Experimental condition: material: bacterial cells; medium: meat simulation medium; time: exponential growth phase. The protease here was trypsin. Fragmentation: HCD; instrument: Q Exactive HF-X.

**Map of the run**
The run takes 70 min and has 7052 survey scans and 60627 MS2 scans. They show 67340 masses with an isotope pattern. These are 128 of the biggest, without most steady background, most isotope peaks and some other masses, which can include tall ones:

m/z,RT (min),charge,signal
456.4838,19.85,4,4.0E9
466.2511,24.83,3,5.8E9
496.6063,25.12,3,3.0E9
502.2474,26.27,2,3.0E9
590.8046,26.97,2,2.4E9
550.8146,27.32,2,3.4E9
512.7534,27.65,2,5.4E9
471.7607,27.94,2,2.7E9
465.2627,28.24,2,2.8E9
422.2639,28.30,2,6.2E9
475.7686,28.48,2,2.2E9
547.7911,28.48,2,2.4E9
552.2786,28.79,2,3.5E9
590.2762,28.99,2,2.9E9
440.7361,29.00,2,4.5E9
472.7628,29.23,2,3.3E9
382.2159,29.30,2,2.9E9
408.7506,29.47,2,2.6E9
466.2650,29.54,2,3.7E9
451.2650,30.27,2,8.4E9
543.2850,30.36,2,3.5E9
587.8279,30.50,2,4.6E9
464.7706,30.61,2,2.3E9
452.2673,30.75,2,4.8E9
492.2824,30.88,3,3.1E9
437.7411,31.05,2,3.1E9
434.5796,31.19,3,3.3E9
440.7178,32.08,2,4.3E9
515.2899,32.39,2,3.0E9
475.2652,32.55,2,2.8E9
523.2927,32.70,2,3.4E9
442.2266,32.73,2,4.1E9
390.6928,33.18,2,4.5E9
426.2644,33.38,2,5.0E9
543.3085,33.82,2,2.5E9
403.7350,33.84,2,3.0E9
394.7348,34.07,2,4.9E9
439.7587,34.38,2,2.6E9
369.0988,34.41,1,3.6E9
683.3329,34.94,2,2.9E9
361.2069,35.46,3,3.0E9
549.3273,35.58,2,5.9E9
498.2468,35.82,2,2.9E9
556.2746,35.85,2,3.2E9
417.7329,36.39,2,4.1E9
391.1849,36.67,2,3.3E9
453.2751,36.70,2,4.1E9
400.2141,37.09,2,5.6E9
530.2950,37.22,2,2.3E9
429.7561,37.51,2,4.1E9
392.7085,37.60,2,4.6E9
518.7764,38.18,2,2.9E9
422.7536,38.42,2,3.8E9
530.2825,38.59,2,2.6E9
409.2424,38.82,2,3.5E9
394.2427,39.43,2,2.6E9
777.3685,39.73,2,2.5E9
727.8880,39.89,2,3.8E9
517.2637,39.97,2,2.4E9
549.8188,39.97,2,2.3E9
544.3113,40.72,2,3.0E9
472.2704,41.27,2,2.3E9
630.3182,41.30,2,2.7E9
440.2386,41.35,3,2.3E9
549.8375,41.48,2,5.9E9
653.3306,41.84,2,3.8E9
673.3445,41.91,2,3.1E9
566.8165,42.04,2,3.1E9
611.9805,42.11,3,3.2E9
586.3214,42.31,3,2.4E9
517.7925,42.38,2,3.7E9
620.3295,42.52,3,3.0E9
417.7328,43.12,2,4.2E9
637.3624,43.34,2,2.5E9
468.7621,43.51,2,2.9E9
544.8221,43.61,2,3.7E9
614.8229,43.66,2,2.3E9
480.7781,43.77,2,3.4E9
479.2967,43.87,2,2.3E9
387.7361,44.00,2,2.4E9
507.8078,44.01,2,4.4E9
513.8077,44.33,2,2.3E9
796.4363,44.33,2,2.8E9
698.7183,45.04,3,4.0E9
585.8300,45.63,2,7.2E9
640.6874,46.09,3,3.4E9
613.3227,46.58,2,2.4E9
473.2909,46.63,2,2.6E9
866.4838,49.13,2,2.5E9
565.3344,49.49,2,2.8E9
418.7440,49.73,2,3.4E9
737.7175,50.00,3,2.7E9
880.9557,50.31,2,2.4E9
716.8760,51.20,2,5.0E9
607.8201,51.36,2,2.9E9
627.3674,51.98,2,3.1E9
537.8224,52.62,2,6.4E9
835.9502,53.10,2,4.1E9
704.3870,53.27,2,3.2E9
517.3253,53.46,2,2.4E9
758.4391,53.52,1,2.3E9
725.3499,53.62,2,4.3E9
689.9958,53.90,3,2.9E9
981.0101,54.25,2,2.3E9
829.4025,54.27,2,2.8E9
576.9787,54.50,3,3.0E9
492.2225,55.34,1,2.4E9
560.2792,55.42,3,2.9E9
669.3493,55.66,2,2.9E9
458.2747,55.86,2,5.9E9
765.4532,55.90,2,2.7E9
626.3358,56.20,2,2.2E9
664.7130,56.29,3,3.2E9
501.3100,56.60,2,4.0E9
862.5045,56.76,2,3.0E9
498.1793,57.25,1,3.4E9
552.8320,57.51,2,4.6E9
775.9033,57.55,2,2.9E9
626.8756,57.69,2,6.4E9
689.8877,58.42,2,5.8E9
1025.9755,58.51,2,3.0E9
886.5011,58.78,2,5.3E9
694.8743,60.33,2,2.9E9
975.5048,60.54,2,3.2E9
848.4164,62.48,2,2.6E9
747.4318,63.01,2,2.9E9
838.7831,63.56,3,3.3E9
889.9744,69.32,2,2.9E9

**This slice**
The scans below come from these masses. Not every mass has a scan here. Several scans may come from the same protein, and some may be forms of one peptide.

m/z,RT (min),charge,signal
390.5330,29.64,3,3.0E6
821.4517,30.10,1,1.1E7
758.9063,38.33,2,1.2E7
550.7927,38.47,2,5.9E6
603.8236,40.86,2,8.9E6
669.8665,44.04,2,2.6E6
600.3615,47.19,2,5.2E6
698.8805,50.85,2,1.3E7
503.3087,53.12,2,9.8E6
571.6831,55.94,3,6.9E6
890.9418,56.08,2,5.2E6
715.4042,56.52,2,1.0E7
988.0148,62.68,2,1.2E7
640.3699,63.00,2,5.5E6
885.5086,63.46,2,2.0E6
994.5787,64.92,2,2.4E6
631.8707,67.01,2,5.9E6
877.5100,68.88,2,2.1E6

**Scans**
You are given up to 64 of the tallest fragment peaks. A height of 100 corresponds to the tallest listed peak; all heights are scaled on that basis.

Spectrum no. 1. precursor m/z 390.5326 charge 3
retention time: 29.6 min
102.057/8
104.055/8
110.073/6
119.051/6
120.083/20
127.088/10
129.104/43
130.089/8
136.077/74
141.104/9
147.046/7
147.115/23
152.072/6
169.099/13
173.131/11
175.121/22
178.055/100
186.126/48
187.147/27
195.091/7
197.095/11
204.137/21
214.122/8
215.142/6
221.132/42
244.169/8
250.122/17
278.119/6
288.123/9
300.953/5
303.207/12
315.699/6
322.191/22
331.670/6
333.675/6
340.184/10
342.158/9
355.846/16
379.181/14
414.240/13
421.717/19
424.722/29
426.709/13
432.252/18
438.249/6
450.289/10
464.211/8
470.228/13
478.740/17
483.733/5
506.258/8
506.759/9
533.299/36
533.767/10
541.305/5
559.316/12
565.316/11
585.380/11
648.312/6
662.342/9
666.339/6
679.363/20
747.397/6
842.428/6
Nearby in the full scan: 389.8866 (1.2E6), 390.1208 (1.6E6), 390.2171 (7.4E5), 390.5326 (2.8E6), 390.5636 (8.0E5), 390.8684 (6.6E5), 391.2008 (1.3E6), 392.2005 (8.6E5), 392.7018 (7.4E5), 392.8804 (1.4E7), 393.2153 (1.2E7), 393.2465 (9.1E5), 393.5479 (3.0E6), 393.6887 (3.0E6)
Peptide call: NVNYNDKFR (99%)
Peak annotations:
120.083 → imm F
136.077 → imm Y
175.121 → y1
186.126 → a2
197.095 → b2-NH3
214.122 → b2
322.191 → y2
331.670 → y5-NH3++
340.184 → y5++
421.717 → y6++
450.289 → y3
470.228 → y7-NH3++
478.740 → y7++
565.316 → y4
679.363 → y5
842.428 → y6

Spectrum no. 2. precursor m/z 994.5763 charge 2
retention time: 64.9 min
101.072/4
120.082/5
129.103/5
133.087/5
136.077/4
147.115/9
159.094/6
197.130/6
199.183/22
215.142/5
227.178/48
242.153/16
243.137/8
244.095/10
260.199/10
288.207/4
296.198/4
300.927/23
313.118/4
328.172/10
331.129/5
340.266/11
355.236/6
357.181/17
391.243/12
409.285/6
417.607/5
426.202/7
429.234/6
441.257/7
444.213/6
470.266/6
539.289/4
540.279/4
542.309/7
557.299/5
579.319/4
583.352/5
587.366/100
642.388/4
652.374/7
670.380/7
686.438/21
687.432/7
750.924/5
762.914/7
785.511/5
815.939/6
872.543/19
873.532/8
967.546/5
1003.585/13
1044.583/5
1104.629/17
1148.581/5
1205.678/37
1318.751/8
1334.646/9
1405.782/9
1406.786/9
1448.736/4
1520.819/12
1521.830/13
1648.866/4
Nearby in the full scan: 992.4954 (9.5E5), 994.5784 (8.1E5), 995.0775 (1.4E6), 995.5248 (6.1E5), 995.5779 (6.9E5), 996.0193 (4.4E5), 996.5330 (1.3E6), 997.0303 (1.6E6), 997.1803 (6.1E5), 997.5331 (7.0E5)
Peptide call: LLIQDSITTMSVVPVMLK (99%)
Peak annotations:
101.072 → imm Q
129.103 → y1-H2O
147.115 → y1
197.130 → internal-VP
199.183 → a2
215.142 → internal-IT
227.178 → b2
242.153 → internal-IQ
244.095 → internal-QD
260.199 → y2
296.198 → internal-VVP
313.118 → internal-QDS-H2O
328.172 → internal-PVM
331.129 → internal-QDS
340.266 → b3
355.236 → internal-LIQ
357.181 → internal-IQD
391.243 → y3
441.257 → internal-PVML
444.213 → internal-IQDS
470.266 → internal-LIQD
583.352 → b5
587.366 → y5
642.388 → a6
652.374 → b6-H2O
670.380 → b6
686.438 → y6
785.511 → y7
815.939 → y15-H2O++
872.543 → y8
967.546 → b9-H2O
1003.585 → y9
1104.629 → y10
1205.678 → y11
1318.751 → y12
1405.782 → y13
1406.786 → y13 isotope
1520.819 → y14
1521.830 → y14 isotope
1648.866 → y15

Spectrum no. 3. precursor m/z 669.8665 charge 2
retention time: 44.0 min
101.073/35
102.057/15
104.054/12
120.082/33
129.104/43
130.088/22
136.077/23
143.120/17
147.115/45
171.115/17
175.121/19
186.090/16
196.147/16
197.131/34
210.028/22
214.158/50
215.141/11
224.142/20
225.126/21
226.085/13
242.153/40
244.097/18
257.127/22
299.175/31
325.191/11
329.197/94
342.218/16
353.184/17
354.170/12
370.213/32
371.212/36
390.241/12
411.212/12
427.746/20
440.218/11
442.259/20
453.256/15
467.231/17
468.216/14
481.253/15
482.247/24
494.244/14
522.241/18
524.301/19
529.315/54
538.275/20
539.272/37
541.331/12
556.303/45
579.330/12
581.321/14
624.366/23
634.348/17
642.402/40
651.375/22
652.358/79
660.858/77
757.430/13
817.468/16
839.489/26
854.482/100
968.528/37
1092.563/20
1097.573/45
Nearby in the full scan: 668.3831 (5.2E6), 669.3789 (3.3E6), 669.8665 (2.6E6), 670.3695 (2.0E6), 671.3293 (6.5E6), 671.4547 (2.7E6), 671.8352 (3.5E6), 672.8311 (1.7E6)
Peptide call: QLENPDISIPGR (90%)
Peak annotations:
101.073 → a1
102.057 → imm E
175.121 → y1
214.158 → a2
224.142 → b2-H2O
225.126 → b2-NH3
226.085 → internal-EN-H2O
242.153 → b2
244.097 → internal-EN
329.197 → y3
353.184 → b3-H2O
354.170 → b3-NH3
370.213 → y7-H2O++
427.746 → y8++
440.218 → internal-NPDI
467.231 → b4-H2O
468.216 → b4-NH3
529.315 → y5
642.402 → y6
660.858 → parent-H2O++
757.430 → y7
854.482 → y8
968.528 → y9
1097.573 → y10

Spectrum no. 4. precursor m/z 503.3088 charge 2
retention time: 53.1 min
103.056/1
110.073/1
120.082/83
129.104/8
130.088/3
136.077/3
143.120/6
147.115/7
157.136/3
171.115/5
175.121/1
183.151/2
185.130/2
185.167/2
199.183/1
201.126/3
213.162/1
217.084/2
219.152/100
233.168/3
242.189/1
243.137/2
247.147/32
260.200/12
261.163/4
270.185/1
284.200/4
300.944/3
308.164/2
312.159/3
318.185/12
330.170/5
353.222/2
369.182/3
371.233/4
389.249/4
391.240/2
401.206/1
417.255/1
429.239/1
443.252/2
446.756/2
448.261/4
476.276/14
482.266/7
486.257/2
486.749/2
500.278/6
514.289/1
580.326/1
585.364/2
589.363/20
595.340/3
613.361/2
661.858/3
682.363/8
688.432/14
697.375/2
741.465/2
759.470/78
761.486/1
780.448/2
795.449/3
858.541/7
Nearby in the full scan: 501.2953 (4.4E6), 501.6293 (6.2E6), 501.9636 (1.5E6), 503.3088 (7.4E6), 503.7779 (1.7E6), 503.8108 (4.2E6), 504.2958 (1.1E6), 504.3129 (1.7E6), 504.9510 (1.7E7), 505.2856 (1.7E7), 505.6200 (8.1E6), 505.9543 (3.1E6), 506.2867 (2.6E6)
Peptide call: FVAVLSELK (99%)
Peak annotations:
120.082 → imm F
129.104 → y1-H2O
130.088 → y1-NH3
143.120 → internal-VA-CO
147.115 → y1
171.115 → internal-VA
185.167 → internal-VL-CO
201.126 → internal-LS
213.162 → internal-VL
217.084 → internal-SE
219.152 → a2
242.189 → y2-H2O
243.137 → internal-EL
247.147 → b2
260.200 → y2
270.185 → internal-VAV
284.200 → internal-AVL
312.159 → internal-LSE-H2O
318.185 → b3
330.170 → internal-LSE
371.233 → y3-H2O
417.255 → b4
429.239 → internal-VLSE
443.252 → internal-LSEL
476.276 → y4
589.363 → y5
688.432 → y6
741.465 → y7-H2O
759.470 → y7
858.541 → y8

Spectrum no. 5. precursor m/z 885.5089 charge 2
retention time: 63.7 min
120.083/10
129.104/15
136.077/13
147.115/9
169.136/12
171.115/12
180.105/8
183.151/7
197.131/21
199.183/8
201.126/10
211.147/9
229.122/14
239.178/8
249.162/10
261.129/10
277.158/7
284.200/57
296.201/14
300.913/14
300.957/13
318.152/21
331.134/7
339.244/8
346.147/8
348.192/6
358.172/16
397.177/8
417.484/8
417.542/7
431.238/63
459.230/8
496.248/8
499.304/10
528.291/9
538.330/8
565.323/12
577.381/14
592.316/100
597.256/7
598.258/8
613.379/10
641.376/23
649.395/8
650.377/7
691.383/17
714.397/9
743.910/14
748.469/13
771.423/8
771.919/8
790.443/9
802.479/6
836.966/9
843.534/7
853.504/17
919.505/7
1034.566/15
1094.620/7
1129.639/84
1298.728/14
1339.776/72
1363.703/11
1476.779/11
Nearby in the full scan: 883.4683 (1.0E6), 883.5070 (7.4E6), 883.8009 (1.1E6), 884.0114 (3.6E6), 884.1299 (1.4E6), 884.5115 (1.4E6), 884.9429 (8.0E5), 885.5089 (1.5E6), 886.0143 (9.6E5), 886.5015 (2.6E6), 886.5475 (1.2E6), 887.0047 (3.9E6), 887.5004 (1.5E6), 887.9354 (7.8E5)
Peptide call: LGLM(ox)PLPLEVVPFGSGK (99%)
Peak annotations:
120.083 → imm F
129.104 → y1-H2O
147.115 → y1
169.136 → internal-VP-CO
171.115 → b2
183.151 → internal-PL-CO
197.131 → internal-VP
201.126 → internal-EV-CO
211.147 → internal-PL
229.122 → internal-EV
261.129 → internal-LM(ox)
284.200 → b3
296.201 → internal-VVP
318.152 → internal-GLM(ox)
348.192 → y4
431.238 → b4
528.291 → b5
538.330 → internal-PLEVV
565.323 → y11++
577.381 → b6-CH4SO
592.316 → y6
613.379 → a6
641.376 → b6
649.395 → internal-PLPLEV
691.383 → y7
743.910 → y14++
853.504 → parent-CH4SO++
919.505 → y9
1129.639 → y11
1339.776 → y13

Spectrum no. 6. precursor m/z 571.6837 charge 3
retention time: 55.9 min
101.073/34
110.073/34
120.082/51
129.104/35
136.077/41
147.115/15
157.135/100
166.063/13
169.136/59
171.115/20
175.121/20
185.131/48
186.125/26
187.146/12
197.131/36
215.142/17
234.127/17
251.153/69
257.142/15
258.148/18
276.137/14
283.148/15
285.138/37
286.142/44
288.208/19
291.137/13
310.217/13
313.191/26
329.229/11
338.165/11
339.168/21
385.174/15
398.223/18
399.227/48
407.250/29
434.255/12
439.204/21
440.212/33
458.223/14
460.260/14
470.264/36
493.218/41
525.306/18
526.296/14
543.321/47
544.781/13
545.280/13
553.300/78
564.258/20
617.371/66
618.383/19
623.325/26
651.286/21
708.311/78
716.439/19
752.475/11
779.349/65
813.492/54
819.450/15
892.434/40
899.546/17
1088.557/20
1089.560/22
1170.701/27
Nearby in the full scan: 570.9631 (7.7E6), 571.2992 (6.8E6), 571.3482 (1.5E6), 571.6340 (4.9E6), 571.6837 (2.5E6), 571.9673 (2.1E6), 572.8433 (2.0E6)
Peptide call: LGSVGKPLFPVSIEIR via the M+1 peak (99%)
Peak annotations:
120.082 → imm F
171.115 → b2
175.121 → y1
258.148 → b3
288.208 → y2
407.250 → y7++
525.306 → b6-NH3
617.371 → y5
716.439 → y6
752.475 → b8
813.492 → y7
899.546 → b9
1170.701 → y10

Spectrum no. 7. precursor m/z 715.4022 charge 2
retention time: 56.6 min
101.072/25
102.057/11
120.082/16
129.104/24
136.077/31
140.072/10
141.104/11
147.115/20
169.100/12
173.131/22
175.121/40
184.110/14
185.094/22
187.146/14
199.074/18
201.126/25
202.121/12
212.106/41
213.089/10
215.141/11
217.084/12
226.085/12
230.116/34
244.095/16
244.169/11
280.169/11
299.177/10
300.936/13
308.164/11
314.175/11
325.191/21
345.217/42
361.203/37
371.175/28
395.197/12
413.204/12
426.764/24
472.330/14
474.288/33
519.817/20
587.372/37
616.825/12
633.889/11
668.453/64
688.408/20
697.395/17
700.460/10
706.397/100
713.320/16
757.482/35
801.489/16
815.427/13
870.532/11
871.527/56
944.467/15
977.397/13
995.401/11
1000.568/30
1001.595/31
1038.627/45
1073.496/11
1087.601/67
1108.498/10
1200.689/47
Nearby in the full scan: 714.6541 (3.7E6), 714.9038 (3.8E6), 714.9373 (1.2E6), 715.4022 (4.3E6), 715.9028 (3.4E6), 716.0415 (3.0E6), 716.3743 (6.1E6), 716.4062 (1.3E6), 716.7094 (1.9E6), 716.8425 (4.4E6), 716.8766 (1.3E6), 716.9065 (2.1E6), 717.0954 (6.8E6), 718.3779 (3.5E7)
Peptide call: QTLSENGLLLWR (99%)
Peak annotations:
101.072 → a1
102.057 → imm E
173.131 → internal-LS-CO
175.121 → y1
187.146 → internal-TL-CO
199.074 → internal-SE-H2O
201.126 → internal-LS
202.121 → a2
212.106 → b2-H2O
213.089 → b2-NH3
215.141 → internal-TL
217.084 → internal-SE
226.085 → internal-EN-H2O
230.116 → b2
244.095 → internal-EN
325.191 → b3-H2O
361.203 → y2
413.204 → b4-NH3
474.288 → y3
587.372 → y4
700.460 → y5
706.397 → parent-H2O++
713.320 → b7-NH3
757.482 → y6
871.527 → y7
1000.568 → y8
1087.601 → y9
1200.689 → y10

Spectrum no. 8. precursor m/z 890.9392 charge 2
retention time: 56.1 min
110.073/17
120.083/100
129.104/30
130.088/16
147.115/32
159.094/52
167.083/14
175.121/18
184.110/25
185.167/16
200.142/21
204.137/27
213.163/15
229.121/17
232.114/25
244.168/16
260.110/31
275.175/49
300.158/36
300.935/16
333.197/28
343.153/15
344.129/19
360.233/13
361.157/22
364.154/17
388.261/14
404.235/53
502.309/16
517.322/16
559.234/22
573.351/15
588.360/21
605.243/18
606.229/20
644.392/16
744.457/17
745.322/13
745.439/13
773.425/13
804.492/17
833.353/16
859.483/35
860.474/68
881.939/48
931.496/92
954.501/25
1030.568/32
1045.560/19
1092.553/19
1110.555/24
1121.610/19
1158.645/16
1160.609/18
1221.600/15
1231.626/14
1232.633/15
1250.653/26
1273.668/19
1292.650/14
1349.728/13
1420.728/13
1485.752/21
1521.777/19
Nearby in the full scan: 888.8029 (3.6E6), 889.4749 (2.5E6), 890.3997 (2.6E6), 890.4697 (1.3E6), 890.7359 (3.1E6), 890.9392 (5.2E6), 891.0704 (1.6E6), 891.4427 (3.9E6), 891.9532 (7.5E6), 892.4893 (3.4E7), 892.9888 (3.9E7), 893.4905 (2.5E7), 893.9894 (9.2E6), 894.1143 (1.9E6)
Peptide call: QMTFDQVASEAANIAGK (99%)
Peak annotations:
120.083 → imm F
129.104 → y1-H2O
130.088 → y1-NH3
147.115 → y1
204.137 → y2
232.114 → a2
260.110 → b2
275.175 → y3
344.129 → b3-NH3
361.157 → b3
364.154 → internal-TFD
388.261 → y4
502.309 → y5
605.243 → b5-H2O
606.229 → b5-NH3
773.425 → y8
833.353 → b7-NH3
881.939 → parent-H2O++
931.496 → y10
1030.568 → y11
1420.728 → y14
1521.777 → y15

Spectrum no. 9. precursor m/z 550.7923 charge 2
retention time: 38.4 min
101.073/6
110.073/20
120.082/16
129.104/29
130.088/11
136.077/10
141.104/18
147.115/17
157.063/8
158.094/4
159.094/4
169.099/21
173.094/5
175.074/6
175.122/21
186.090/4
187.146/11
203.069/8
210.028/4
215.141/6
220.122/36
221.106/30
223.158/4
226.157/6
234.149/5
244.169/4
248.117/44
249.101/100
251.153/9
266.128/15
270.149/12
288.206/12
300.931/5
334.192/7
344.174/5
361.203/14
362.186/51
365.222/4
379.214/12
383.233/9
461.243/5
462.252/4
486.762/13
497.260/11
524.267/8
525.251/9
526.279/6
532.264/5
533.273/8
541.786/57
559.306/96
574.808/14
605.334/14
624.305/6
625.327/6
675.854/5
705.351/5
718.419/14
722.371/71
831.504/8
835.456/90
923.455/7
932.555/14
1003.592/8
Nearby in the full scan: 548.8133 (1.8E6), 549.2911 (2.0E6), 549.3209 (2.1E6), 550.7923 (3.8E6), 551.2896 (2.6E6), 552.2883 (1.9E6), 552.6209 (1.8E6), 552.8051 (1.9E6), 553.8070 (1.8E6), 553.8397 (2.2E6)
Peptide call: QHLYPTWR (99%)
Peak annotations:
101.073 → a1
110.073 → imm H
136.077 → imm Y
158.094 → y1-NH3
159.094 → imm W
175.122 → y1
223.158 → internal-HL-CO
248.117 → b2-H2O
249.101 → b2-NH3
251.153 → internal-HL
266.128 → b2
344.174 → y2-NH3
361.203 → y2
362.186 → b3-NH3
379.214 → b3
462.252 → y3
486.762 → y7++
524.267 → b4-H2O
525.251 → b4-NH3
541.786 → parent-H2O++
559.306 → y4
705.351 → y5-NH3
722.371 → y5
835.456 → y6

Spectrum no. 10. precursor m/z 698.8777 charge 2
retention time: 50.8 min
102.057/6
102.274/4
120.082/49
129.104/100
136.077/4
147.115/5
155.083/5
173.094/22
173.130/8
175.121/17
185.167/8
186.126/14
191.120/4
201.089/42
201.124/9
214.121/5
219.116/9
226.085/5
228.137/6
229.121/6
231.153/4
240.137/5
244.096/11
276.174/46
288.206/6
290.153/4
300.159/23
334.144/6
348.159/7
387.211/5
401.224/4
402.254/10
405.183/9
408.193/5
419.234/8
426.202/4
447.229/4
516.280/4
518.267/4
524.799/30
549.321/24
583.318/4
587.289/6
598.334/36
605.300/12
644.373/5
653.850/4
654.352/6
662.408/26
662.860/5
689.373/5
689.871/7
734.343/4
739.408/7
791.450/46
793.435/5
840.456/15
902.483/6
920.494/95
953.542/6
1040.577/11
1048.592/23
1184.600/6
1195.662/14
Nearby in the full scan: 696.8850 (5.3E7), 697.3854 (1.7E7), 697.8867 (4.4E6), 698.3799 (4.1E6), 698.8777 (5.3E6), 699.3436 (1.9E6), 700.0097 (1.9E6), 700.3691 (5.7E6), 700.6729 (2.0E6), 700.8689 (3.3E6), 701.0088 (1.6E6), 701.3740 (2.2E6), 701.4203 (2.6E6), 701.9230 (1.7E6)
Peptide call: ENLSITGVTTSFK (90%)
Peak annotations:
102.057 → a1
120.082 → imm F
129.104 → y1-H2O
147.115 → y1
226.085 → b2-H2O
244.096 → b2
276.174 → y2-H2O
426.202 → b4-H2O
583.318 → y5
689.871 → parent-H2O++
739.408 → y7
840.456 → y8
953.542 → y9
1040.577 → y10

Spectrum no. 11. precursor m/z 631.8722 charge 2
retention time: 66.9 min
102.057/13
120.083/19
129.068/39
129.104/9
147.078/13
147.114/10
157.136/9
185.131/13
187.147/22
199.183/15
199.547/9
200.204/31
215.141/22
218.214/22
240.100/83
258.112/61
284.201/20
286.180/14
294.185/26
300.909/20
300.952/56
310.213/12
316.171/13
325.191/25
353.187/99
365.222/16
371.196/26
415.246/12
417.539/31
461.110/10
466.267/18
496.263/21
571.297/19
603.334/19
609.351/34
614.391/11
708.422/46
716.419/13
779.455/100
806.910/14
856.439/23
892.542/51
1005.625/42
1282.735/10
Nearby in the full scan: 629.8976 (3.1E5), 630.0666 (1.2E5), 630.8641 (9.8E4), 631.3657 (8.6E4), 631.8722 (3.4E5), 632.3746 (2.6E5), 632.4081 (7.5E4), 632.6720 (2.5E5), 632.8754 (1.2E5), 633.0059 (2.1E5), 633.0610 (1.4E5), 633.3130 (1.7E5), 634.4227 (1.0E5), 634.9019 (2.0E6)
Peptide call: EQLLAVLMAFK (99%)
Peak annotations:
102.057 → a1
120.083 → imm F
129.104 → y1-H2O
147.114 → y1
157.136 → internal-LA-CO
185.131 → internal-LA
240.100 → b2-H2O
258.112 → b2
284.201 → internal-LAV
294.185 → y2
316.171 → internal-LMA
353.187 → b3-H2O
365.222 → y3
371.196 → b3
466.267 → b4-H2O
496.263 → y4
609.351 → y5
708.422 → y6
779.455 → y7
892.542 → y8
1005.625 → y9

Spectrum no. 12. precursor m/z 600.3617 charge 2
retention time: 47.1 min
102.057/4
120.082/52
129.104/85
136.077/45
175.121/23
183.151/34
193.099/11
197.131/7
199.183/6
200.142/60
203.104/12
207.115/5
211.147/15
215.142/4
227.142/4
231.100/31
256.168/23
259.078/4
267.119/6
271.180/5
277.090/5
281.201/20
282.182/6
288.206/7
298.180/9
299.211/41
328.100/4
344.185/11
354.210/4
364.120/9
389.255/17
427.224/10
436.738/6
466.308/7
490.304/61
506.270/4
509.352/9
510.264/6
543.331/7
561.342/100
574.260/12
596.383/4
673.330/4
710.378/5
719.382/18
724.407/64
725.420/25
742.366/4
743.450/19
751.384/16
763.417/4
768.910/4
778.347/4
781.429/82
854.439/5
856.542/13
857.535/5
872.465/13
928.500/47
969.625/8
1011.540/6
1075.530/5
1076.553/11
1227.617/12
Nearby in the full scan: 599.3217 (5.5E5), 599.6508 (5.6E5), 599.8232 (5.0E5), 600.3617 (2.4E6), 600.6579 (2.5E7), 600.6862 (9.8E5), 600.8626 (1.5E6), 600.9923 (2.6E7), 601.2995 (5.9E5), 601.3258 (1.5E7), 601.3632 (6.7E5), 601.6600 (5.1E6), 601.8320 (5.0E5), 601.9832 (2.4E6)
Peptide call: TEIIAQNLGIK (90%)
Peak annotations:
102.057 → imm E
129.104 → y1-H2O
203.104 → a2
231.100 → b2
344.185 → b3
743.450 → y7
856.542 → y8
969.625 → y9
Probable second peptide in the scan: AKVPLSEM(ox)FGYATTLR [z=3] - y1 175.121, b2 200.142, y2 288.206, b3 299.211, y3 389.255, y4 490.304, b5 509.352, y5 561.342, b6 596.383, y6 724.407, y7 781.429, b8 872.465, y8 928.500, y9 1075.530, b10 1076.553

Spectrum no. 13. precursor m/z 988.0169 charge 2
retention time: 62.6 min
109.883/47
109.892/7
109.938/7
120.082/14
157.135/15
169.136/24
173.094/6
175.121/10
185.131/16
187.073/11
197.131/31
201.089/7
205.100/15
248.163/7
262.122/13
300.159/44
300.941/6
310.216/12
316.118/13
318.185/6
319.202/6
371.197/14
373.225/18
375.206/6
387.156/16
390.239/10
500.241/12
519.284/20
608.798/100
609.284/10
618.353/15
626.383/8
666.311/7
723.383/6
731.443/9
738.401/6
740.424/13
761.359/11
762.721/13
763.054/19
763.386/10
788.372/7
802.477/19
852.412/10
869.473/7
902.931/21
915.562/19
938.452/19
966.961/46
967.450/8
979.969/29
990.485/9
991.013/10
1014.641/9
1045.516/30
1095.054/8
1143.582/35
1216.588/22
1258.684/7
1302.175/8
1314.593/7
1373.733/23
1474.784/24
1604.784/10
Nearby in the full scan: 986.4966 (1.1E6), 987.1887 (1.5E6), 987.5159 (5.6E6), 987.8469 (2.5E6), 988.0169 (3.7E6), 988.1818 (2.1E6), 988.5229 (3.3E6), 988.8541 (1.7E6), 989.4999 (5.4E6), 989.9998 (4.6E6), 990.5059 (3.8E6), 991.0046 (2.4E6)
Peptide call: no peptide assigned

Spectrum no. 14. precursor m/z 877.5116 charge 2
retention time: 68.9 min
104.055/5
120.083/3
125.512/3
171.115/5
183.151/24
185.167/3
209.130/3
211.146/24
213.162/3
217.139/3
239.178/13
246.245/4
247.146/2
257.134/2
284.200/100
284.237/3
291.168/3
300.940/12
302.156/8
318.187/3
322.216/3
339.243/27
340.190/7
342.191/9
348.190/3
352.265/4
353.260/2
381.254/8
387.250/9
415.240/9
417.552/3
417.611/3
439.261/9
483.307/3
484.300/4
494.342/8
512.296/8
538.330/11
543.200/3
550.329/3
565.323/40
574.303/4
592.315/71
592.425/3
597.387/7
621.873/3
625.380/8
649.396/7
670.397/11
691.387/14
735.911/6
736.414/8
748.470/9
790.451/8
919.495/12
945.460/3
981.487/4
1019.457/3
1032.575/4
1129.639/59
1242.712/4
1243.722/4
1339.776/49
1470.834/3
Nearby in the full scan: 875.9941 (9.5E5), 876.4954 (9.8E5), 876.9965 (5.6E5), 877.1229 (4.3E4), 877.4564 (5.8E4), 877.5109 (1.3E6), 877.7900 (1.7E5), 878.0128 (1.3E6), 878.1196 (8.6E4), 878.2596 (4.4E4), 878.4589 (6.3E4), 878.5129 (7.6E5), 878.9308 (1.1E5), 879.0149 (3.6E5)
Against scan 5, this peptide measures about 15.99 Da lighter. The peaks in common include that scan's b3, y4, y6, y7, y9, y11, y11++ and y13. Moved by the same mass, divided by the ion's charge: scan 5's b4 to 415.240, b5 to 512.296, b6 to 625.380, y14++ to 735.911.
Peptide call: LGLMPLPLEVVPFGSGK (99%)
Peak annotations:
104.055 → imm M
120.083 → imm F
171.115 → b2
183.151 → internal-PL-CO
211.146 → internal-PL
284.200 → b3
291.168 → y3
302.156 → internal-GLM
340.190 → internal-PLE
348.190 → y4
415.240 → b4
439.261 → internal-PLEV
484.300 → a5
512.296 → b5
538.330 → internal-PLEVV
550.329 → internal-PLPLE
565.323 → y11++
574.303 → y6-H2O
592.315 → y6
597.387 → a6
621.873 → y12++
625.380 → b6
649.396 → internal-PLPLEV
670.397 → y13++
691.387 → y7
735.911 → y14++
736.414 → y14++ isotope
790.451 → y8
919.495 → y9
1032.575 → y10
1129.639 → y11
1242.712 → y12
1243.722 → y12 isotope
1339.776 → y13
1470.834 → y14

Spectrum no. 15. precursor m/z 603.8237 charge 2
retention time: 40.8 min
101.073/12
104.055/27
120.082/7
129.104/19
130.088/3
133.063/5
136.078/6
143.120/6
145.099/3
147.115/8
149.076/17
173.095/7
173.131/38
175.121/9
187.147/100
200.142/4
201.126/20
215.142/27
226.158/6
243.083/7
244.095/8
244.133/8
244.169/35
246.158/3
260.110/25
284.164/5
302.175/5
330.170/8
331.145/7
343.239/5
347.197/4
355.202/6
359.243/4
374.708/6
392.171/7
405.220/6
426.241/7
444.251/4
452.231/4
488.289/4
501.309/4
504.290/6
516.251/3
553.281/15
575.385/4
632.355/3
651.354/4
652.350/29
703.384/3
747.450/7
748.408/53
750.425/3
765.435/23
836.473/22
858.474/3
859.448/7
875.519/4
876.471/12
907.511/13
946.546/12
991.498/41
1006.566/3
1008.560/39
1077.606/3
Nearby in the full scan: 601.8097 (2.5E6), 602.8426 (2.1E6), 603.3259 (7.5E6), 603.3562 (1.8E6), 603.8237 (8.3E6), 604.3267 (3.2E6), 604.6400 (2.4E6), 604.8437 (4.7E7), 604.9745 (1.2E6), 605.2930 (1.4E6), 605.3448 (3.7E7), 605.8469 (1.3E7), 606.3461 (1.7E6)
Peptide call: TIDQPYELAR via the M+1 peak (99%)
Peak annotations:
101.073 → imm Q
136.078 → imm Y
175.121 → y1
187.147 → a2
215.142 → b2
246.158 → y2
302.175 → a3
330.170 → b3
359.243 → y3
374.708 → y6++
488.289 → y4
651.354 → y5
748.408 → y6
859.448 → y7-NH3
876.471 → y7
991.498 → y8

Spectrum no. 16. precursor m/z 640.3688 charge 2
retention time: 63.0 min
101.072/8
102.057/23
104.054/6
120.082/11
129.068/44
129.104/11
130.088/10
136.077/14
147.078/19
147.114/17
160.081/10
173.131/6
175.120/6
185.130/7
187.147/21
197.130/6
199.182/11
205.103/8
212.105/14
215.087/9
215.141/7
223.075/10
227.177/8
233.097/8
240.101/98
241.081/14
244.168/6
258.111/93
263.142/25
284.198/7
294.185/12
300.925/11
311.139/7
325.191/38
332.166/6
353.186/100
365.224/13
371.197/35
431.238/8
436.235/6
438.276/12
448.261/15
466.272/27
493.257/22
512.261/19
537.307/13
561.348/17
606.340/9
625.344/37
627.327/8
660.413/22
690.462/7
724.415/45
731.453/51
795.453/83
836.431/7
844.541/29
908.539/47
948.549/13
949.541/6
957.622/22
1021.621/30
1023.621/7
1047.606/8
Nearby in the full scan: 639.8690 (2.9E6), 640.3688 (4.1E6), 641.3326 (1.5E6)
Peptide call: EQLLAVLM(ox)AFK via the M+1 peak (99%)
Peak annotations:
101.072 → imm Q
102.057 → a1
104.054 → imm M
120.082 → imm F
129.104 → y1-H2O
130.088 → y1-NH3
147.114 → y1
185.130 → internal-LA
199.182 → internal-LL-CO
227.177 → internal-LL
240.101 → b2-H2O
241.081 → b2-NH3
258.111 → b2
284.198 → internal-LAV
294.185 → y2
332.166 → internal-LM(ox)A
353.186 → b3-H2O
365.224 → y3
371.197 → b3
431.238 → internal-AVLM(ox)
448.261 → y4-CH4SO
466.272 → b4-H2O
512.261 → y4
537.307 → b5-H2O
561.348 → y5-CH4SO
625.344 → y5
660.413 → y6-CH4SO
724.415 → y6
731.453 → y7-CH4SO
795.453 → y7
844.541 → y8-CH4SO
908.539 → y8
957.622 → y9-CH4SO
1021.621 → y9

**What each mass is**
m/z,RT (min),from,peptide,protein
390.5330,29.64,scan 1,NVNYNDKFR,menE
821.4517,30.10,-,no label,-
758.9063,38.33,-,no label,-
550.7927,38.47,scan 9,QHLYPTWR,rpiA
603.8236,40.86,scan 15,TIDQPYELAR via the M+1 peak,rpiA
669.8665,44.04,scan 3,QLENPDISIPGR,Bacteriocin immunity protein (A0AB35FYR4)
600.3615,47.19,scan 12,TEIIAQNLGIK,rpiA
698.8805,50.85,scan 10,ENLSITGVTTSFK,rpiA
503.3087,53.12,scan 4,FVAVLSELK,menE
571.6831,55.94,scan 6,LGSVGKPLFPVSIEIR via the M+1 peak,menE
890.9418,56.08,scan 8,QMTFDQVASEAANIAGK,menE
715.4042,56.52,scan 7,QTLSENGLLLWR,Bacteriocin immunity protein (A0AB35FYR4)
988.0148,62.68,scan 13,no label,-
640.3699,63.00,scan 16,EQLLAVLM(ox)AFK via the M+1 peak,a variant or close relative of Bacteriocin immunity protein (A0AB35FYR4)
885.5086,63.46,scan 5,LGLM(ox)PLPLEVVPFGSGK,rpiA
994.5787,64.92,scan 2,LLIQDSITTMSVVPVMLK,menE
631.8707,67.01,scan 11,EQLLAVLMAFK,a variant or close relative of Bacteriocin immunity protein (A0AB35FYR4)
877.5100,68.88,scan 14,LGLMPLPLEVVPFGSGK,rpiA

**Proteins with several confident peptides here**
- Scans 1, 2, 4, 6 and 8: 5 peptides of 2-succinylbenzoate--CoA ligase (menE, A0ABM9V513). These scans cover residues 24-40, 218-235, 244-252, 301-316 and 468-476 of its 479 residues.
- Scans 3, 7, 11 and 16: 3 peptides of Bacteriocin immunity protein (KII88_04690, A0AB35FYR4) or of its close relatives.
- Scans 5, 9, 10, 12, 14 and 15: 5 peptides of Ribose-5-phosphate isomerase A (rpiA, A0AB35FZF1). These scans cover residues 47-70, 130-146, 154-161 and 183-192 of its 231 residues.